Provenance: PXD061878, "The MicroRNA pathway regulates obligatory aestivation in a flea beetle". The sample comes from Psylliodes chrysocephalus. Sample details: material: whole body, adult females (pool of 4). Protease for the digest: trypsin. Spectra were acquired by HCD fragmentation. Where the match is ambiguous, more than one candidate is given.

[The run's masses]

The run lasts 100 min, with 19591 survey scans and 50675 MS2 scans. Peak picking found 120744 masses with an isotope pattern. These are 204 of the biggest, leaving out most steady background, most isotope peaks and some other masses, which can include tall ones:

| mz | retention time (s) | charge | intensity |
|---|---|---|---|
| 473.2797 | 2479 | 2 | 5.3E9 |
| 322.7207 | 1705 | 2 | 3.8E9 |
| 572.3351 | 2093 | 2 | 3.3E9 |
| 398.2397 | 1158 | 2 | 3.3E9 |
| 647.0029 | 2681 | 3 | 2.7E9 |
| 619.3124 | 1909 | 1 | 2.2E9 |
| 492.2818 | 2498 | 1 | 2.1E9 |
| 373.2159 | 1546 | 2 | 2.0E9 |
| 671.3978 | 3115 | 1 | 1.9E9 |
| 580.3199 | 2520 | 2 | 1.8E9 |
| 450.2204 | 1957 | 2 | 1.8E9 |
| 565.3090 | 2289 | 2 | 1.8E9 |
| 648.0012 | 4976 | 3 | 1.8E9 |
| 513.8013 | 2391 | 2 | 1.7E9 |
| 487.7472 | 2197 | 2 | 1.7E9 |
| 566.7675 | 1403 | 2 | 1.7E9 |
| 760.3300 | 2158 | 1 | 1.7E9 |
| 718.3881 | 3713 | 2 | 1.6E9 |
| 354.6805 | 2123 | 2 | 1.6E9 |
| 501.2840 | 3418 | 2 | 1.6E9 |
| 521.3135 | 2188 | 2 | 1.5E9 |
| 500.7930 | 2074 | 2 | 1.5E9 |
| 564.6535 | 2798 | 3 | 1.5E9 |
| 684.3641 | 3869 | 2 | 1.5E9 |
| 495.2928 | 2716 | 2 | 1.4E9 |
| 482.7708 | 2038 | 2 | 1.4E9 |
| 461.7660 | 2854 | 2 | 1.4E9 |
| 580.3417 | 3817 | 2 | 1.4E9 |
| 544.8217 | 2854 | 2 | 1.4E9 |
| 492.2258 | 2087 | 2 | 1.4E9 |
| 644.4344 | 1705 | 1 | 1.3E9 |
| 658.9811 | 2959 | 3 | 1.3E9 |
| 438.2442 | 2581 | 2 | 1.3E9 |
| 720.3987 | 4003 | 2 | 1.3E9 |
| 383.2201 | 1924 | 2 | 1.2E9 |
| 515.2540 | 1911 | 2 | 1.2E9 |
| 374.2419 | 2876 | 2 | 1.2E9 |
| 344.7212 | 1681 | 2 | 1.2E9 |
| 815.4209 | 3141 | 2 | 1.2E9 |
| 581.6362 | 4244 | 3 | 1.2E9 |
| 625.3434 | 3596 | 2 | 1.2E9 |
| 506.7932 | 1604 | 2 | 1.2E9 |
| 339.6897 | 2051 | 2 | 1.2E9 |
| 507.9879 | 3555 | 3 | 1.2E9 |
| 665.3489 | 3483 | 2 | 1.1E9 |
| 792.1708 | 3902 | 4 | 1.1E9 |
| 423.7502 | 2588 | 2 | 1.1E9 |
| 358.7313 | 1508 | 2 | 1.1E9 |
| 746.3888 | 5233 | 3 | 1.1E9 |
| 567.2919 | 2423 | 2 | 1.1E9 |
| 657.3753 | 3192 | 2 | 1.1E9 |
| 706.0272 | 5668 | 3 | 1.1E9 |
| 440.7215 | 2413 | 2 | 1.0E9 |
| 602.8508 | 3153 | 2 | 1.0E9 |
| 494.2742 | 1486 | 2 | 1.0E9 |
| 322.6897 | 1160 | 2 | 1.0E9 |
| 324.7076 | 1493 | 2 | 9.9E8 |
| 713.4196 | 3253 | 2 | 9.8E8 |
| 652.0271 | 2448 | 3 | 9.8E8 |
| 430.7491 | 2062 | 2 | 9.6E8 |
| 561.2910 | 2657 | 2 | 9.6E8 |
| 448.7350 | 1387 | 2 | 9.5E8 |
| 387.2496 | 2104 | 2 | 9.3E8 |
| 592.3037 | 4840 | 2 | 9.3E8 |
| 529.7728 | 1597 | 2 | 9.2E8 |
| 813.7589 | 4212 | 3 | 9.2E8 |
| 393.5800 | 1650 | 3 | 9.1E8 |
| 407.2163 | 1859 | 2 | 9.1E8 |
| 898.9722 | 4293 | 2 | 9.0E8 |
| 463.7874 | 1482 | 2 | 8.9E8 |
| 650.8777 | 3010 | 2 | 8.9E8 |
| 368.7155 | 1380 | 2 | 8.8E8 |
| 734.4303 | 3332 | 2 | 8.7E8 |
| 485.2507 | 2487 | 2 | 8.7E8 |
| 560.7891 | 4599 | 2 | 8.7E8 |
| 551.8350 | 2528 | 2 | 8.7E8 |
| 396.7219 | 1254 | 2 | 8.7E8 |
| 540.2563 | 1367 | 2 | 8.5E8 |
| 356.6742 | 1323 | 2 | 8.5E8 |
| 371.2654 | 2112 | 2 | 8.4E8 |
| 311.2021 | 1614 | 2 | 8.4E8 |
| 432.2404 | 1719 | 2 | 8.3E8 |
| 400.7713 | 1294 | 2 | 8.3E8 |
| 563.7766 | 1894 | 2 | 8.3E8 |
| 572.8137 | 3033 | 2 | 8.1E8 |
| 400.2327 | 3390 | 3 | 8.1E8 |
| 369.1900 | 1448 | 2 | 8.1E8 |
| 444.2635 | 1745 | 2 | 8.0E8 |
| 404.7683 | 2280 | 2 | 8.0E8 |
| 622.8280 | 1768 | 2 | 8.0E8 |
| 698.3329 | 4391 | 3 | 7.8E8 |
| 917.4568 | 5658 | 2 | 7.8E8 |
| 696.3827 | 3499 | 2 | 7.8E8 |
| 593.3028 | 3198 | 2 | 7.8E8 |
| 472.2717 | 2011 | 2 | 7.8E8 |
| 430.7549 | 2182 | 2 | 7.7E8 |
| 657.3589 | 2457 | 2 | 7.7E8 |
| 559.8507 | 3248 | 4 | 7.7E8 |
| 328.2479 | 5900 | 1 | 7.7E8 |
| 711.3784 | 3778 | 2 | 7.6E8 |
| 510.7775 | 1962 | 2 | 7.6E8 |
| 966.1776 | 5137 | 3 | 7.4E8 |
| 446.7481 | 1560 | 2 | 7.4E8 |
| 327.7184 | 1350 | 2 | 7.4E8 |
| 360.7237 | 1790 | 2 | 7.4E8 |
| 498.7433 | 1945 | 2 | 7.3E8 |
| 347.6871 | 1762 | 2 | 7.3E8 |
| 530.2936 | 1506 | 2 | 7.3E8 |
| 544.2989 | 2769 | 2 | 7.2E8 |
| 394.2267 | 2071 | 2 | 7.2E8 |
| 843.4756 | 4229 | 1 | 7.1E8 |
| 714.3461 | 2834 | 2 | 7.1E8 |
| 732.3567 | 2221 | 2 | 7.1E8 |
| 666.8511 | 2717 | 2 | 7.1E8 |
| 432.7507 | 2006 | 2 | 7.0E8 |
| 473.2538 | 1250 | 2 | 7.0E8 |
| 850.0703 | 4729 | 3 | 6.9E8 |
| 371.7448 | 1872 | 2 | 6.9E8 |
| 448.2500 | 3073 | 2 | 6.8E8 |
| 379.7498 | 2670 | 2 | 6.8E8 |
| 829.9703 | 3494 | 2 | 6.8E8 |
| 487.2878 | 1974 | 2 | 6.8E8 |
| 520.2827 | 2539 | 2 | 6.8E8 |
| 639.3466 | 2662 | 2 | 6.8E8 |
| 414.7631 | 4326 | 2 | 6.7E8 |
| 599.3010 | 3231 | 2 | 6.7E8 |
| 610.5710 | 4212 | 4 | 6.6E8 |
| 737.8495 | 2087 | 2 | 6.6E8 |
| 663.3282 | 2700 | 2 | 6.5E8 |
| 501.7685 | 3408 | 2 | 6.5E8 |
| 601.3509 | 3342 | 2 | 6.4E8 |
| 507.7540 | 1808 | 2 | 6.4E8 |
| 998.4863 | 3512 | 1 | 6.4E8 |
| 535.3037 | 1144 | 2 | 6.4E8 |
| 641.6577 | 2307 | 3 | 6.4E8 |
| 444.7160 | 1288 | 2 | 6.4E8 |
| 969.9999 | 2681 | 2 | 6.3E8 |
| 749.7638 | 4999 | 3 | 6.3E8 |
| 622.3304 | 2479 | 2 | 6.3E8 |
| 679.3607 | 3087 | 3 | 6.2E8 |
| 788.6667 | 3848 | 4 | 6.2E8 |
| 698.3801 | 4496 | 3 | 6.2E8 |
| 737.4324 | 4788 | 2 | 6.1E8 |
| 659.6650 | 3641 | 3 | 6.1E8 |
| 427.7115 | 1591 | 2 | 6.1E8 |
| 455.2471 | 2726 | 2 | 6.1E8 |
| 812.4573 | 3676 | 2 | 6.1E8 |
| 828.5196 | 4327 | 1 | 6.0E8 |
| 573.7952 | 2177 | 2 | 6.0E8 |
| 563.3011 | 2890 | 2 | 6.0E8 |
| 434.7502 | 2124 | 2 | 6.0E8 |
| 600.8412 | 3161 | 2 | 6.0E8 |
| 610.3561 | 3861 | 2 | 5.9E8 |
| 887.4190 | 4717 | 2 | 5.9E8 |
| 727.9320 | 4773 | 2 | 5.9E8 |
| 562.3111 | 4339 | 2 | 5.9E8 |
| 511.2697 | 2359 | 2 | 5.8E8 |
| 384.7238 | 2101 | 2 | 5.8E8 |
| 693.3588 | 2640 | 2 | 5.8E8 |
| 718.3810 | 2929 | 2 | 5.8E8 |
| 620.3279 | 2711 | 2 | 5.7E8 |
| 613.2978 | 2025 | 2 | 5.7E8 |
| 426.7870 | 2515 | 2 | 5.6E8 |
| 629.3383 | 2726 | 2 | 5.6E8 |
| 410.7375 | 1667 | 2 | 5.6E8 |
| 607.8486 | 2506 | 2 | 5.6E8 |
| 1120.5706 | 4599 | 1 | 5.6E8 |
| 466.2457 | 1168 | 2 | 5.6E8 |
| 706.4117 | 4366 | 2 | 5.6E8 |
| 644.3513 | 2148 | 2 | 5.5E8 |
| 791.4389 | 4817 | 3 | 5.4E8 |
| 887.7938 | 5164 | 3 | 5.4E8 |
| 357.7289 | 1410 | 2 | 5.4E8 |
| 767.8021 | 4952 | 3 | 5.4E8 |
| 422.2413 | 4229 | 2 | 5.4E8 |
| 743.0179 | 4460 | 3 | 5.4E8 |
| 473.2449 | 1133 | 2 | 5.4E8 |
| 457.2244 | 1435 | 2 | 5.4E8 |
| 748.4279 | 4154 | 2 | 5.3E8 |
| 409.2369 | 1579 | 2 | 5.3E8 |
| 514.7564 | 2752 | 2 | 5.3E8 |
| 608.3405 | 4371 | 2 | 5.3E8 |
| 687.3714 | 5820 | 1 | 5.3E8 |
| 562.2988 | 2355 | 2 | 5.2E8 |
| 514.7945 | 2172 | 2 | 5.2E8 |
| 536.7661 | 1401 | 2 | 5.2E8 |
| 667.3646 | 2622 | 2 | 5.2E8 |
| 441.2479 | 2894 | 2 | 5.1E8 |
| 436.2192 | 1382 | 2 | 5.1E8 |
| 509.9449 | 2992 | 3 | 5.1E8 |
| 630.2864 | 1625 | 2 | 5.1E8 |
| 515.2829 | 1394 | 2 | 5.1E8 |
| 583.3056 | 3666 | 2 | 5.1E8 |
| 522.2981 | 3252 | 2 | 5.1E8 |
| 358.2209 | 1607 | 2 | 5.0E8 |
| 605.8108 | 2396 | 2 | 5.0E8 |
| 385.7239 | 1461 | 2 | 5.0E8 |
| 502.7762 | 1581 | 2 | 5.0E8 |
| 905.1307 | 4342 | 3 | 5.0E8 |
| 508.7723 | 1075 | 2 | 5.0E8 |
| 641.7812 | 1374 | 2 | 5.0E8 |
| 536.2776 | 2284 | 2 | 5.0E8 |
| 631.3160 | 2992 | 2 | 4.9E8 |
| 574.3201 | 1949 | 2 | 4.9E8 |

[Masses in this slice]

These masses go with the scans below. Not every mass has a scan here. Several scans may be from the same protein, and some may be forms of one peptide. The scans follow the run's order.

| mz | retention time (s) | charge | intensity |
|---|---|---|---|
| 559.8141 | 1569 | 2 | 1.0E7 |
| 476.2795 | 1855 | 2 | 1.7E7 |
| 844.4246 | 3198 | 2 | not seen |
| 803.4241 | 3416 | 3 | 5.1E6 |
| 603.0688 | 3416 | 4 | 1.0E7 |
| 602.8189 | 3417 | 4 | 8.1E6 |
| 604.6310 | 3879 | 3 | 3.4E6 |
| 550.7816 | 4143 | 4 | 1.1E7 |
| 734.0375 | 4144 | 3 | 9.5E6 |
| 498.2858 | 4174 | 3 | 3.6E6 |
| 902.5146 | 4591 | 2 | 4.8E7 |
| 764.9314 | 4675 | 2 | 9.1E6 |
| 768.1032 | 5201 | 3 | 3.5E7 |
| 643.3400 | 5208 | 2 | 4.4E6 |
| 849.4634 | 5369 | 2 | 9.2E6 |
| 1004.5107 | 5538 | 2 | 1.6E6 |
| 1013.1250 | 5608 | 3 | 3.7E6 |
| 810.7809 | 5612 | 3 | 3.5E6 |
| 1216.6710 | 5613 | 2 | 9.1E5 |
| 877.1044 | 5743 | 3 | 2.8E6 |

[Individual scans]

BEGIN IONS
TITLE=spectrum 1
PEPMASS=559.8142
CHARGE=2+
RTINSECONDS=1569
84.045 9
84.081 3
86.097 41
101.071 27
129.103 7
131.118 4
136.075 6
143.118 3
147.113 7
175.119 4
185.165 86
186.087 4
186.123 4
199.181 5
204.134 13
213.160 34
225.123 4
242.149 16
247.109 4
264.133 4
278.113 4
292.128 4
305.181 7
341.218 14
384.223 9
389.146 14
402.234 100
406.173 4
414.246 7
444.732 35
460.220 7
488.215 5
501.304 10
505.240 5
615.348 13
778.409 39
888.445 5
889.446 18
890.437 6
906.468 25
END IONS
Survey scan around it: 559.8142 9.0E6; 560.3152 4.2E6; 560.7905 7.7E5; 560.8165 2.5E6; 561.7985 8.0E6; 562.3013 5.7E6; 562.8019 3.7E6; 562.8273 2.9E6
Ranking:
  VLQYNVPTGK (99%)
Protein: Isopentenyl diphosphate synthase (ids2, A0A140AZ57)
Ions assigned: y4 = 402.234; a2 = 185.165; Imm-L/I = 86.097; y7 = 778.409; y8-18^2 = 444.732; b2 = 213.160; Imm-Q = 101.071; y8 = 906.468; y8-17 = 889.446; y5-18^2 = 242.149; b3 = 341.218; y6 = 615.348; y2 = 204.134; y5 = 501.304; y4-18 = 384.223; Imm-Q-17 = 84.045; y1 = 147.113; y3 = 305.181; y1-18 = 129.103; Imm-Y = 136.075; QYNV internal = 505.240; y2-18 = 186.123; QY internal = 292.128; YN internal = 278.113; QYN internal = 406.173; QY-28 internal = 264.133; Imm-K-17 = 84.081

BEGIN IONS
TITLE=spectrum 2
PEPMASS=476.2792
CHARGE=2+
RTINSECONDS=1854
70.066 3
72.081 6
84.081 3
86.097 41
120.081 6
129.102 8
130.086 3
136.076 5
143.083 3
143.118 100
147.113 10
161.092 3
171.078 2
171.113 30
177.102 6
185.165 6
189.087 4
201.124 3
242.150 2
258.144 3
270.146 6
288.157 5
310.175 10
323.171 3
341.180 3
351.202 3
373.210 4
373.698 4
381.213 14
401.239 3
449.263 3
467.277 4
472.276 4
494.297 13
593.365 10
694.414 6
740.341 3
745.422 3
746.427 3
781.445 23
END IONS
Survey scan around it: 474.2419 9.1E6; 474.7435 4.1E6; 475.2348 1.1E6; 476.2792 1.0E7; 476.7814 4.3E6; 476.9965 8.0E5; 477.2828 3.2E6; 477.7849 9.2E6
Ranking:
  GLSTVIAYK (99%)
Protein: Isopentenyl diphosphate synthase (ids2, A0A140AZ57)
Ions assigned: a2 = 143.118; Imm-L/I = 86.097; b2 = 171.113; y7 = 781.445; y3 = 381.213; y4 = 494.297; y2 = 310.175; y5 = 593.365; y1 = 147.113; y1-18 = 129.102; STV-18 internal = 270.146; Imm-V = 72.081; y6 = 694.414; Imm-Y = 136.076; STV internal = 288.157; ST internal = 189.087; p-18^2 = 467.277; ST-28 internal = 161.092; b3 = 258.144; LSTV internal = 401.239; y1-17 = 130.086; Imm-K-17 = 84.081; b4-18 = 341.180; LS internal = 201.124; ST-18 internal = 171.078

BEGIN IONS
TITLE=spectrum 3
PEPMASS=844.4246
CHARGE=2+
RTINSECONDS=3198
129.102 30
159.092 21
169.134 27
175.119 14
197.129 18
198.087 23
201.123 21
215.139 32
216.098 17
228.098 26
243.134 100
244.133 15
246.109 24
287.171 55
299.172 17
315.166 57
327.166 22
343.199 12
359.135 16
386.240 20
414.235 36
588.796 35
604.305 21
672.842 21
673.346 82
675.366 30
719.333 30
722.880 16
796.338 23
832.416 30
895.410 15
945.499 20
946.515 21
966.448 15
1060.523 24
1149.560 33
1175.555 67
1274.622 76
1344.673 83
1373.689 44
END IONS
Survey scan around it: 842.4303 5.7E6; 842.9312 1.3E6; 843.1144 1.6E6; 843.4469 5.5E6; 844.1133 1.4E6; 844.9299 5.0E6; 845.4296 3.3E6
Ranking:
  ASGVVVDDLIDNSEVR (90%)
Protein: Isopentenyl diphosphate synthase (ids2, A0A140AZ57)
Ions assigned: y11 = 1274.622; y10 = 1175.555; b4 = 315.166; a4 = 287.171; y12 = 1373.689; b5 = 414.235; y6 = 719.333; y7 = 832.416; y9 = 1060.523; b3-18 = 198.087; y5 = 604.305; a5 = 386.240; y8 = 945.499; b3 = 216.098; y1 = 175.119; SGVV internal = 343.199

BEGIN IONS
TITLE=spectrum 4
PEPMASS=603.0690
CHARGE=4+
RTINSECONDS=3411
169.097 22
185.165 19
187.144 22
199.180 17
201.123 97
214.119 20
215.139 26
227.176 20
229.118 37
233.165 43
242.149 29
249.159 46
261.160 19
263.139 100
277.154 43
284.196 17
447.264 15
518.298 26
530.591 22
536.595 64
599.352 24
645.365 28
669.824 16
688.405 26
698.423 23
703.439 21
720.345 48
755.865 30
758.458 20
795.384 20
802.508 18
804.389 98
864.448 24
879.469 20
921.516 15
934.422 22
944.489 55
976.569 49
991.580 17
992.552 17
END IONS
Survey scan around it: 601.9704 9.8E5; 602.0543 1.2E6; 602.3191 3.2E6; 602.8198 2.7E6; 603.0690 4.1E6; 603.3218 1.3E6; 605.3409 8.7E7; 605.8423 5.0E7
Ranking:
  LYIQLGLPATFEKYEEQTHK selected as M+1 (90%)
Protein: Isopentenyl diphosphate synthase (ids2, A0A140AZ57)
Ions assigned: y13^2 = 804.389; y13^3 = 536.595; y11^2 = 720.345; a2 = 249.159; b2 = 277.154; y12^2 = 755.865; b6 = 688.405; b4 = 518.298; y7 = 934.422; y13-18^2 = 795.384; LGL internal = 284.196; y10^2 = 669.824

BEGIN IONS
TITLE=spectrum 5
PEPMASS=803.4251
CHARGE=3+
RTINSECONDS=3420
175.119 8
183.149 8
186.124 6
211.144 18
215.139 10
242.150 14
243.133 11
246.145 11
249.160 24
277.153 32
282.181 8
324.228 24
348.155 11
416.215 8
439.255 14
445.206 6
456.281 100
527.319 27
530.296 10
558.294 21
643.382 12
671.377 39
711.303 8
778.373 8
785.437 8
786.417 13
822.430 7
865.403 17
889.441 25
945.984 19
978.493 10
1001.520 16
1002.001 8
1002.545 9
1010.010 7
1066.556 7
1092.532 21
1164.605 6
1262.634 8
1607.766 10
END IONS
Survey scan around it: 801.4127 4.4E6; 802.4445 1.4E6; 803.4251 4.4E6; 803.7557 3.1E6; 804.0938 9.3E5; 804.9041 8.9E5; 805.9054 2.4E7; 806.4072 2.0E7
Ranking:
  LYIQLGLPATFEKYEEQTHK (90%)
Protein: Isopentenyl diphosphate synthase (ids2, A0A140AZ57)
Ions assigned: b6-17 = 671.377; b2 = 277.153; y15^2 = 889.441; a2 = 249.160; y16^2 = 945.984; y13 = 1607.766; LPA internal = 282.181; y17^2 = 1010.010; y18^2 = 1066.556

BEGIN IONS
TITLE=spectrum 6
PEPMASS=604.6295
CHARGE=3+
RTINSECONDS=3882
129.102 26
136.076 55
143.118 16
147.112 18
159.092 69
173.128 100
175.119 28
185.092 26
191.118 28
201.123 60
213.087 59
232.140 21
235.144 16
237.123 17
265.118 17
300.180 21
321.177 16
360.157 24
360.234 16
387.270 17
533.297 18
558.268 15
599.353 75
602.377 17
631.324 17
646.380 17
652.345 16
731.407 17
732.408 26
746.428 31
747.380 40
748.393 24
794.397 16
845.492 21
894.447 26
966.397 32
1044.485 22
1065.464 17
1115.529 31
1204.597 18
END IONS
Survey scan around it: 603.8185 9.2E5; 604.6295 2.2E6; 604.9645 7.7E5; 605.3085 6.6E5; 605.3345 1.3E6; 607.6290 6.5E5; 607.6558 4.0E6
Ranking:
  EESRDFMAVFPDIVR selected as M+1 (75%)
  other (25%)
Protein: Isopentenyl diphosphate synthase (ids2, A0A140AZ57), if the peptide is right
Ions assigned: y5 = 599.353; b8 = 966.397; y6 = 746.428; y1 = 175.119; FPD internal = 360.157; y5^2 = 300.180; y7 = 845.492; b9 = 1065.464; y3 = 387.270

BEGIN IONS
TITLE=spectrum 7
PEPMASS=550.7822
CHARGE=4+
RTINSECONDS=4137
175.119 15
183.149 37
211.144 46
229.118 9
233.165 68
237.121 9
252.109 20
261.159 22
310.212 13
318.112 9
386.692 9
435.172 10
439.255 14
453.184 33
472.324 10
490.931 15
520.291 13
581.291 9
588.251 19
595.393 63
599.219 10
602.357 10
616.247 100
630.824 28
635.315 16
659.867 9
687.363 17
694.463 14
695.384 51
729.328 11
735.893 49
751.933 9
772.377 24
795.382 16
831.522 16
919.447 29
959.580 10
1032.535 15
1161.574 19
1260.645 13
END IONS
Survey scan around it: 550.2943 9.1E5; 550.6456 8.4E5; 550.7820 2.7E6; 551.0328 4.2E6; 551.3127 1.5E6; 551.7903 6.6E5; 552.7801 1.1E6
Ranking:
  NHSNYIPLVELFHDTIMR selected as M+1 (99%)
Protein: a variant or close relative of Isopentenyl diphosphate synthase (ids2, A0A140AZ57)
Ions assigned: b5 = 616.247; LF-28 internal = 233.165; y12^2 = 735.893; IP internal = 211.144; IP-28 internal = 183.149; b4 = 453.184; y7 = 919.447; y10^2 = 630.824; y6 = 772.377; LF internal = 261.159; b2 = 252.109; a5 = 588.251; y9 = 1161.574; y11^2 = 687.363; y5 = 635.315; y12^3 = 490.931; y8 = 1032.535; y1 = 175.119; PLVE internal = 439.255; y4 = 520.291; y10 = 1260.645; PLV internal = 310.212; b6 = 729.328; b4-18 = 435.172; b5-17 = 599.219; y6^2 = 386.692; VE internal = 229.118; y9^2 = 581.291

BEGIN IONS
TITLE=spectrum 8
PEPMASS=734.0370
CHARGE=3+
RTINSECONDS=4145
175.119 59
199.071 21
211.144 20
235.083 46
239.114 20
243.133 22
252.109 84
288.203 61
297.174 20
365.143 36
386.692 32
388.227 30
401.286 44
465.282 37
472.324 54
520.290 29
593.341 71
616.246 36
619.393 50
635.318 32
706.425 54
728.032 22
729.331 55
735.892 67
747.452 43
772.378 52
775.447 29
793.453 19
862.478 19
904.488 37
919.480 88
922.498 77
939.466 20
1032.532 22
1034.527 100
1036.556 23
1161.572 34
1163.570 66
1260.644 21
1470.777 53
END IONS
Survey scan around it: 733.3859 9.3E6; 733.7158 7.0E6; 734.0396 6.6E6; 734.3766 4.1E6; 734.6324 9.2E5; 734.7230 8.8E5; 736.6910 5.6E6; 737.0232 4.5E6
Ranking:
  NHSNYIPLVELFHDTIMR selected as M+1 (90%)
Protein: a variant or close relative of Isopentenyl diphosphate synthase (ids2, A0A140AZ57)
Ions assigned: y17-17^2 = 1034.527; b2 = 252.109; y12^2 = 735.892; y1 = 175.119; b6 = 729.331; y12 = 1470.777; y6 = 772.378; b2-17 = 235.083; SNY internal = 365.143; b5 = 616.246; y9 = 1161.572; y5 = 635.318; y6^2 = 386.692; y4 = 520.290; y8 = 1032.532; p-17^3 = 728.032; EL internal = 243.133; y10 = 1260.644; IP internal = 211.144; b8 = 939.466
Further peaks fit a co-eluting peptide: HTILQLSELEDGDQFAIIR, 3+, precursor 733.39. Ions: b2 = 239.114; y2 = 288.203; y3 = 401.286; b4 = 465.282; y4 = 472.324; b5 = 593.341; y5 = 619.393; b6 = 706.425; y6 = 747.452; b7 = 793.453; y7 = 862.478; b8 = 922.498; y10 = 1163.570

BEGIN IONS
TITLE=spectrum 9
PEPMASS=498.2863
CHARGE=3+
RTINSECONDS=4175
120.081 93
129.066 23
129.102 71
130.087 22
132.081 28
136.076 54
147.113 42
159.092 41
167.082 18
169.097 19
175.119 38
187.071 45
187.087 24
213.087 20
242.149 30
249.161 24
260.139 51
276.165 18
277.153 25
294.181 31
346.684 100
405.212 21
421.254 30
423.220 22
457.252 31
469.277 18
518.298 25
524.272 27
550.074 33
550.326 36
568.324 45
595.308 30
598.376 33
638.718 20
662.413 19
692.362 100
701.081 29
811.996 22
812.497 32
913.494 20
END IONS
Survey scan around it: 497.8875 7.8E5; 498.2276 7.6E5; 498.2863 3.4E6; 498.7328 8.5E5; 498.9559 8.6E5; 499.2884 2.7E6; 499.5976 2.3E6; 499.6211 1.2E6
Ranking:
  LYIQLGLPATFEK (95%)
Protein: Isopentenyl diphosphate synthase (ids2, A0A140AZ57)
Ions assigned: y6^2 = 346.684; y6 = 692.362; Imm-F = 120.081; y1-18 = 129.102; Imm-Y = 136.076; y1 = 147.113; y5 = 595.308; IQ internal = 242.149; y4 = 524.272; b4 = 518.298; b2 = 277.153; a2 = 249.161; y3 = 423.220; y1-17 = 130.087; y3-18 = 405.212; PA internal = 169.097

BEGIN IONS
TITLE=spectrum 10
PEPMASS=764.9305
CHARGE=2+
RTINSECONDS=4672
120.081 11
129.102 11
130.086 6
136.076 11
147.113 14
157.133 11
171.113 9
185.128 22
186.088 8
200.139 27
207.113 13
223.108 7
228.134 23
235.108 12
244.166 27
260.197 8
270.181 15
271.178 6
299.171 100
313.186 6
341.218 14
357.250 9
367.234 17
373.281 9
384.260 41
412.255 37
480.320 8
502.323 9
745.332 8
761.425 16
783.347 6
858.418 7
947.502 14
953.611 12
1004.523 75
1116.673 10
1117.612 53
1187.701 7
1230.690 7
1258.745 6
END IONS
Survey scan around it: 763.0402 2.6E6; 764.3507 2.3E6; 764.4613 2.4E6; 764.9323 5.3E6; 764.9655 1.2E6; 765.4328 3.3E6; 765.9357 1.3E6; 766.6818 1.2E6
Ranking:
  LANILGWC(cam)VELLK (99%)
Protein: Isopentenyl diphosphate synthase (ids2, A0A140AZ57)
Ions assigned: b3 = 299.171; y8 = 1004.523; y9 = 1117.612; a4 = 384.260; b4 = 412.255; NI-28 internal = 200.139; NI internal = 228.134; b2 = 185.128; y6 = 761.425; y7 = 947.502; y1 = 147.113; y1-18 = 129.102; a2 = 157.133; y4 = 502.323; y3 = 373.281; AN internal = 186.088; y2 = 260.197; y10 = 1230.690; a3 = 271.178; y1-17 = 130.086
Further peaks fit a co-eluting peptide: LGVAAYAEALLVIPK, 2+, precursor 764.46. Ions: b2 = 171.113; y2 = 244.166; b3 = 270.181; b4 = 341.218; y3 = 357.250; y10 = 1116.673; y11 = 1187.701; y12 = 1258.745

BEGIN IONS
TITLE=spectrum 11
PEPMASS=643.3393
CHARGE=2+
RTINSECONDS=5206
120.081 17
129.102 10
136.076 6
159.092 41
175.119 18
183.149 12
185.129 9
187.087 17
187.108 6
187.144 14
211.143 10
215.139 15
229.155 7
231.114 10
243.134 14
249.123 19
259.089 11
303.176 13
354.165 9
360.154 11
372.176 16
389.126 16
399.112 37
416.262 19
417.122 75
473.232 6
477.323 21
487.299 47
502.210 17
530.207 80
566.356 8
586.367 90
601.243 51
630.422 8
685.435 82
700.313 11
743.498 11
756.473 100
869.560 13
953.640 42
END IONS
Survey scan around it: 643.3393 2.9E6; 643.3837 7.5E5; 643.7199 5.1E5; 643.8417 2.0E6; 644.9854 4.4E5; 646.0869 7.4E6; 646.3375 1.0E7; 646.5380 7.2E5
Ranking:
  C(pyrocam)SWLAVVALQR (70%)
  other (30%)
Protein: Isopentenyl diphosphate synthase (ids2, A0A140AZ57), if the peptide is right
Ions assigned: y7 = 756.473; y5 = 586.367; y6 = 685.435; b4 = 530.207; b3 = 417.122; b5 = 601.243; y4 = 487.299; Imm-W = 159.092; b3-18 = 399.112; y3 = 416.262; y1 = 175.119; a4 = 502.210; a3 = 389.126; y8 = 869.560; y2 = 303.176; b6 = 700.313; LA internal = 185.129

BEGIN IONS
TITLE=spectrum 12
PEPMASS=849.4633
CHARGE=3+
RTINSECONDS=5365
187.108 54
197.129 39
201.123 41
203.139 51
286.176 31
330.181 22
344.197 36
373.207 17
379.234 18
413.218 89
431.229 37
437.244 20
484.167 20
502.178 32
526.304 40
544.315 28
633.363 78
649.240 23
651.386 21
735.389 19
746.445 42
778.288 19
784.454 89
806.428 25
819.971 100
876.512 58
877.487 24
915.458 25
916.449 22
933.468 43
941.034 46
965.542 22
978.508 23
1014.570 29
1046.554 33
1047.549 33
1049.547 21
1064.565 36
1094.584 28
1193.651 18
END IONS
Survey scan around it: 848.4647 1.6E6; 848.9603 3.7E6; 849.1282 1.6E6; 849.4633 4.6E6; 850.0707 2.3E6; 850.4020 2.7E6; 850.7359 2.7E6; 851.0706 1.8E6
Ranking:
  NDGVGLLAVNDGILVENSIYSILR selected as M+2 (60%)
  other (40%)
Protein: a variant or close relative of Isopentenyl diphosphate synthase (ids2, A0A140AZ57), if the peptide is right
Ions assigned: y5-18 = 633.363; y6-18 = 746.445; y9 = 1094.584; y8 = 965.542; y5 = 651.386; y10 = 1193.651

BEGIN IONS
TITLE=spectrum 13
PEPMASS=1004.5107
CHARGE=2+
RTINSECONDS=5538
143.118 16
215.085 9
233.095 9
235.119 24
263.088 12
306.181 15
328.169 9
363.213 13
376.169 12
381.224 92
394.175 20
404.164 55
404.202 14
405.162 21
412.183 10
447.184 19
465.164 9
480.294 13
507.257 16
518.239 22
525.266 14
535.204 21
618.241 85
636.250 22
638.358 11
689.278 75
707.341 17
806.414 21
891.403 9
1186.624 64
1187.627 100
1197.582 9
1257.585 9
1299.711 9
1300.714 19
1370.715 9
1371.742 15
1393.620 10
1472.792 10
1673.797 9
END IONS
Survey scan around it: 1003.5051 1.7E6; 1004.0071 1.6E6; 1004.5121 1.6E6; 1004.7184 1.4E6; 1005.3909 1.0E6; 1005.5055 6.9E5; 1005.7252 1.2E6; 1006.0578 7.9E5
Ranking:
  (pyro)-QAQTILLEMGQYFQVQK (90%)
Protein: Isopentenyl diphosphate synthase (ids2, A0A140AZ57)
Ions assigned: b4-18 = 394.175; b5-18 = 507.257; b5 = 525.266; b6 = 638.358; b4 = 412.183; y10 = 1257.585

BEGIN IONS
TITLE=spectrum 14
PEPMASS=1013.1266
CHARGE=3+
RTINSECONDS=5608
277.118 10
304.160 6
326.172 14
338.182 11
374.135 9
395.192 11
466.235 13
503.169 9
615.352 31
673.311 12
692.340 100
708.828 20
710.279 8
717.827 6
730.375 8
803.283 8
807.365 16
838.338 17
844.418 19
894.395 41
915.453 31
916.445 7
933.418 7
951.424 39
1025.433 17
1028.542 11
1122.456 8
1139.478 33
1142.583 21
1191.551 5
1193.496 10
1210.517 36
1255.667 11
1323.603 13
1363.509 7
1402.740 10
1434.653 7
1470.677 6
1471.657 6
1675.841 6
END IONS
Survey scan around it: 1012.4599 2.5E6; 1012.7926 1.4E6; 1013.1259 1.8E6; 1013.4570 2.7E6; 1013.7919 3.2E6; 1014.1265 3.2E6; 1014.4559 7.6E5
Ranking:
  N(deam)GYC(cam)TLQLPVESAMFLANMSDPEQYR selected as M+2 (90%)
Protein: Isopentenyl diphosphate synthase (ids2, A0A140AZ57)
Ions assigned: y5 = 692.340; y7 = 894.395; b8 = 951.424; y10 = 1210.517; y9 = 1139.478; b7 = 838.338; y8 = 1025.433; y6 = 807.365; PVE internal = 326.172; y11 = 1323.603; y3 = 466.235; y2 = 338.182; y10-17 = 1193.496; y9-17 = 1122.456; b6 = 710.279; b8-18 = 933.418; b13 = 1434.653; y12 = 1470.677

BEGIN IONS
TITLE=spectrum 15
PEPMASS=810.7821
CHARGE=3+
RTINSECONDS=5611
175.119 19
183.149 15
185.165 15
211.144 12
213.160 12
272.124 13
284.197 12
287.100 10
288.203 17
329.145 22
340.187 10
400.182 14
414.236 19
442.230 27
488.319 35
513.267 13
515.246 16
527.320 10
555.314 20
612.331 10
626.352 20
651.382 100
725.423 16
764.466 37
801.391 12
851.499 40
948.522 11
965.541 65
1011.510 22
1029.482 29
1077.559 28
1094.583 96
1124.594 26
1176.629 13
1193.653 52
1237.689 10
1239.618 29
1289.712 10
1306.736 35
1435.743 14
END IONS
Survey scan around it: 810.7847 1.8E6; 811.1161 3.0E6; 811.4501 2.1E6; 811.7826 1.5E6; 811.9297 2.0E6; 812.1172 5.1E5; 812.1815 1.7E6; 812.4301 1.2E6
Ranking:
  DGVGLLAVNDGILVENSIYSILR (99%)
Protein: a variant or close relative of Isopentenyl diphosphate synthase (ids2, A0A140AZ57)
Ions assigned: y5 = 651.382; y9 = 1094.583; y8 = 965.541; y10 = 1193.653; y7 = 851.499; y6 = 764.466; y4 = 488.319; y11 = 1306.736; y9-17 = 1077.559; b5 = 442.230; b12 = 1124.594; b11 = 1011.510; b4 = 329.145; b7 = 626.352; b6 = 555.314; a5 = 414.236; y1 = 175.119; y2 = 288.203; b8 = 725.423; LV-28 internal = 185.165; AVND internal = 400.182; y10-17 = 1176.629; b3 = 272.124; LV internal = 213.160; GLL internal = 284.197; y8-17 = 948.522; NDG internal = 287.100; y11-17 = 1289.712; a6 = 527.320; b13 = 1237.689

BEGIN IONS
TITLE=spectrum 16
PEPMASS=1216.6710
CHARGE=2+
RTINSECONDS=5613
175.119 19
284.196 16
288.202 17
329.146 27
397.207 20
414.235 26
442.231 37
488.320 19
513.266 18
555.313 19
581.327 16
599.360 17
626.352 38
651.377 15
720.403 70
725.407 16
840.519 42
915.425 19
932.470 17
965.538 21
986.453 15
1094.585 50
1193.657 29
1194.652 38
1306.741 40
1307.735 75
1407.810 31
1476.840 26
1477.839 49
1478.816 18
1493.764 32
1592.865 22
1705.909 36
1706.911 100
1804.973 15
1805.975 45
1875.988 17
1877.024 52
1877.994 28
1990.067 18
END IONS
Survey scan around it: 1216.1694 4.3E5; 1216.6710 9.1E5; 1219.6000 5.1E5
Ranking:
  DGVGLLAVNDGILVENSIYSILR selected as M+2 (98%)
Protein: a variant or close relative of Isopentenyl diphosphate synthase (ids2, A0A140AZ57)
Ions assigned: y15 isotope = 1706.911; y11 isotope = 1307.735; y9 = 1094.585; y13 isotope = 1477.839; y16 isotope = 1805.975; y11 = 1306.741; b7 = 626.352; y10 isotope = 1194.652; b5 = 442.231; y15 = 1705.909; y10 = 1193.657; b4 = 329.146; a5 = 414.235; y13 = 1476.840; y8 = 965.538; y4 = 488.320; y1 = 175.119; b6 = 555.313; y2 = 288.202; y17 = 1875.988; b8 = 725.407; GLL internal = 284.196; y16 = 1804.973; y5 = 651.377

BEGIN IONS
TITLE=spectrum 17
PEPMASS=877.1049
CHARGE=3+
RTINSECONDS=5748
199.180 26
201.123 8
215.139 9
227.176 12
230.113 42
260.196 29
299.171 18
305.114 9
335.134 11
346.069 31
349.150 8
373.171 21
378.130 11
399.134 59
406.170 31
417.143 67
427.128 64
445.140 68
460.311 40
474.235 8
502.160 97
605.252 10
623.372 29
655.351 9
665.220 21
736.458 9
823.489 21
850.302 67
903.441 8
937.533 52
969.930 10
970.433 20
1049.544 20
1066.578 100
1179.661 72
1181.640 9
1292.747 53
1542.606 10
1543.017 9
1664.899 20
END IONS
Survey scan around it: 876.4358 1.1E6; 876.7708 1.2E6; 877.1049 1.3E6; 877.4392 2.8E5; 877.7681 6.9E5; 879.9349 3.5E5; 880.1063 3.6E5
Ranking:
  C(cam)DSVGYNAISDGIPIENSLYSILK selected as M+1 (85%)
  other (15%)
Protein: Isopentenyl diphosphate synthase (ids2, A0A140AZ57)
Ions assigned: y9 = 1066.578; y10 = 1179.661; b8-17 = 850.302; y8 = 937.533; y4 = 460.311; GYNA internal = 406.170; y5 = 623.372; y2 = 260.196; ISDG internal = 373.171; y7 = 823.489; y9-17 = 1049.544; NAI internal = 299.171; GYN internal = 335.134; y6 = 736.458; YNA internal = 349.150

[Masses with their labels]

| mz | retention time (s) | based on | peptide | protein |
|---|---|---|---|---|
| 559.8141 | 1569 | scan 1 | VLQYNVPTGK | ids2 |
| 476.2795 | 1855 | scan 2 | GLSTVIAYK | ids2 |
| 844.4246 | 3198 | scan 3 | ASGVVVDDLIDNSEVR | ids2 |
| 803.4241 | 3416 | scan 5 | LYIQLGLPATFEKYEEQTHK | ids2 |
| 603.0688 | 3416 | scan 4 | LYIQLGLPATFEKYEEQTHK selected as M+1 | ids2 |
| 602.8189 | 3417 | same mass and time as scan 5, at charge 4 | LYIQLGLPATFEKYEEQTHK | ids2 |
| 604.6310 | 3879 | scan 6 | EESRDFMAVFPDIVR selected as M+1 (uncertain) | ids2, if the peptide is right |
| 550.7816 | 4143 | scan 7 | NHSNYIPLVELFHDTIMR selected as M+1 | a variant or close relative of ids2 |
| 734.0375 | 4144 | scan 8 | NHSNYIPLVELFHDTIMR selected as M+1 | a variant or close relative of ids2 |
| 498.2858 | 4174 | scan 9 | LYIQLGLPATFEK | ids2 |
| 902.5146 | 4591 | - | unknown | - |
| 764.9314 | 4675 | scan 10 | LANILGWC(cam)VELLK | ids2 |
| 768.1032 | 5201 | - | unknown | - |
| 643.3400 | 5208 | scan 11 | C(pyrocam)SWLAVVALQR (uncertain) | ids2, if the peptide is right |
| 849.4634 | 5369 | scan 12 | NDGVGLLAVNDGILVENSIYSILR selected as M+2 (uncertain) | a variant or close relative of ids2, if the peptide is right |
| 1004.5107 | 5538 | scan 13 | (pyro)-QAQTILLEMGQYFQVQK | ids2 |
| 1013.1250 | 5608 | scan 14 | N(deam)GYC(cam)TLQLPVESAMFLANMSDPEQYR selected as M+2 | ids2 |
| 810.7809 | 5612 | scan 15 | DGVGLLAVNDGILVENSIYSILR | a variant or close relative of ids2 |
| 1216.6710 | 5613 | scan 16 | DGVGLLAVNDGILVENSIYSILR selected as M+2 | a variant or close relative of ids2 |
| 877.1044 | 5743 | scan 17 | C(cam)DSVGYNAISDGIPIENSLYSILK selected as M+1 | ids2 |

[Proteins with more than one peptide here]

- Scans 1, 2, 3, 4, 5, 7, 8, 9, 10, 13, 14, 15, 16 and 17: 11 peptides of Isopentenyl diphosphate synthase (ids2, A0A140AZ57) or of its close relatives. Scans 6, 11 and 12 may belong here too.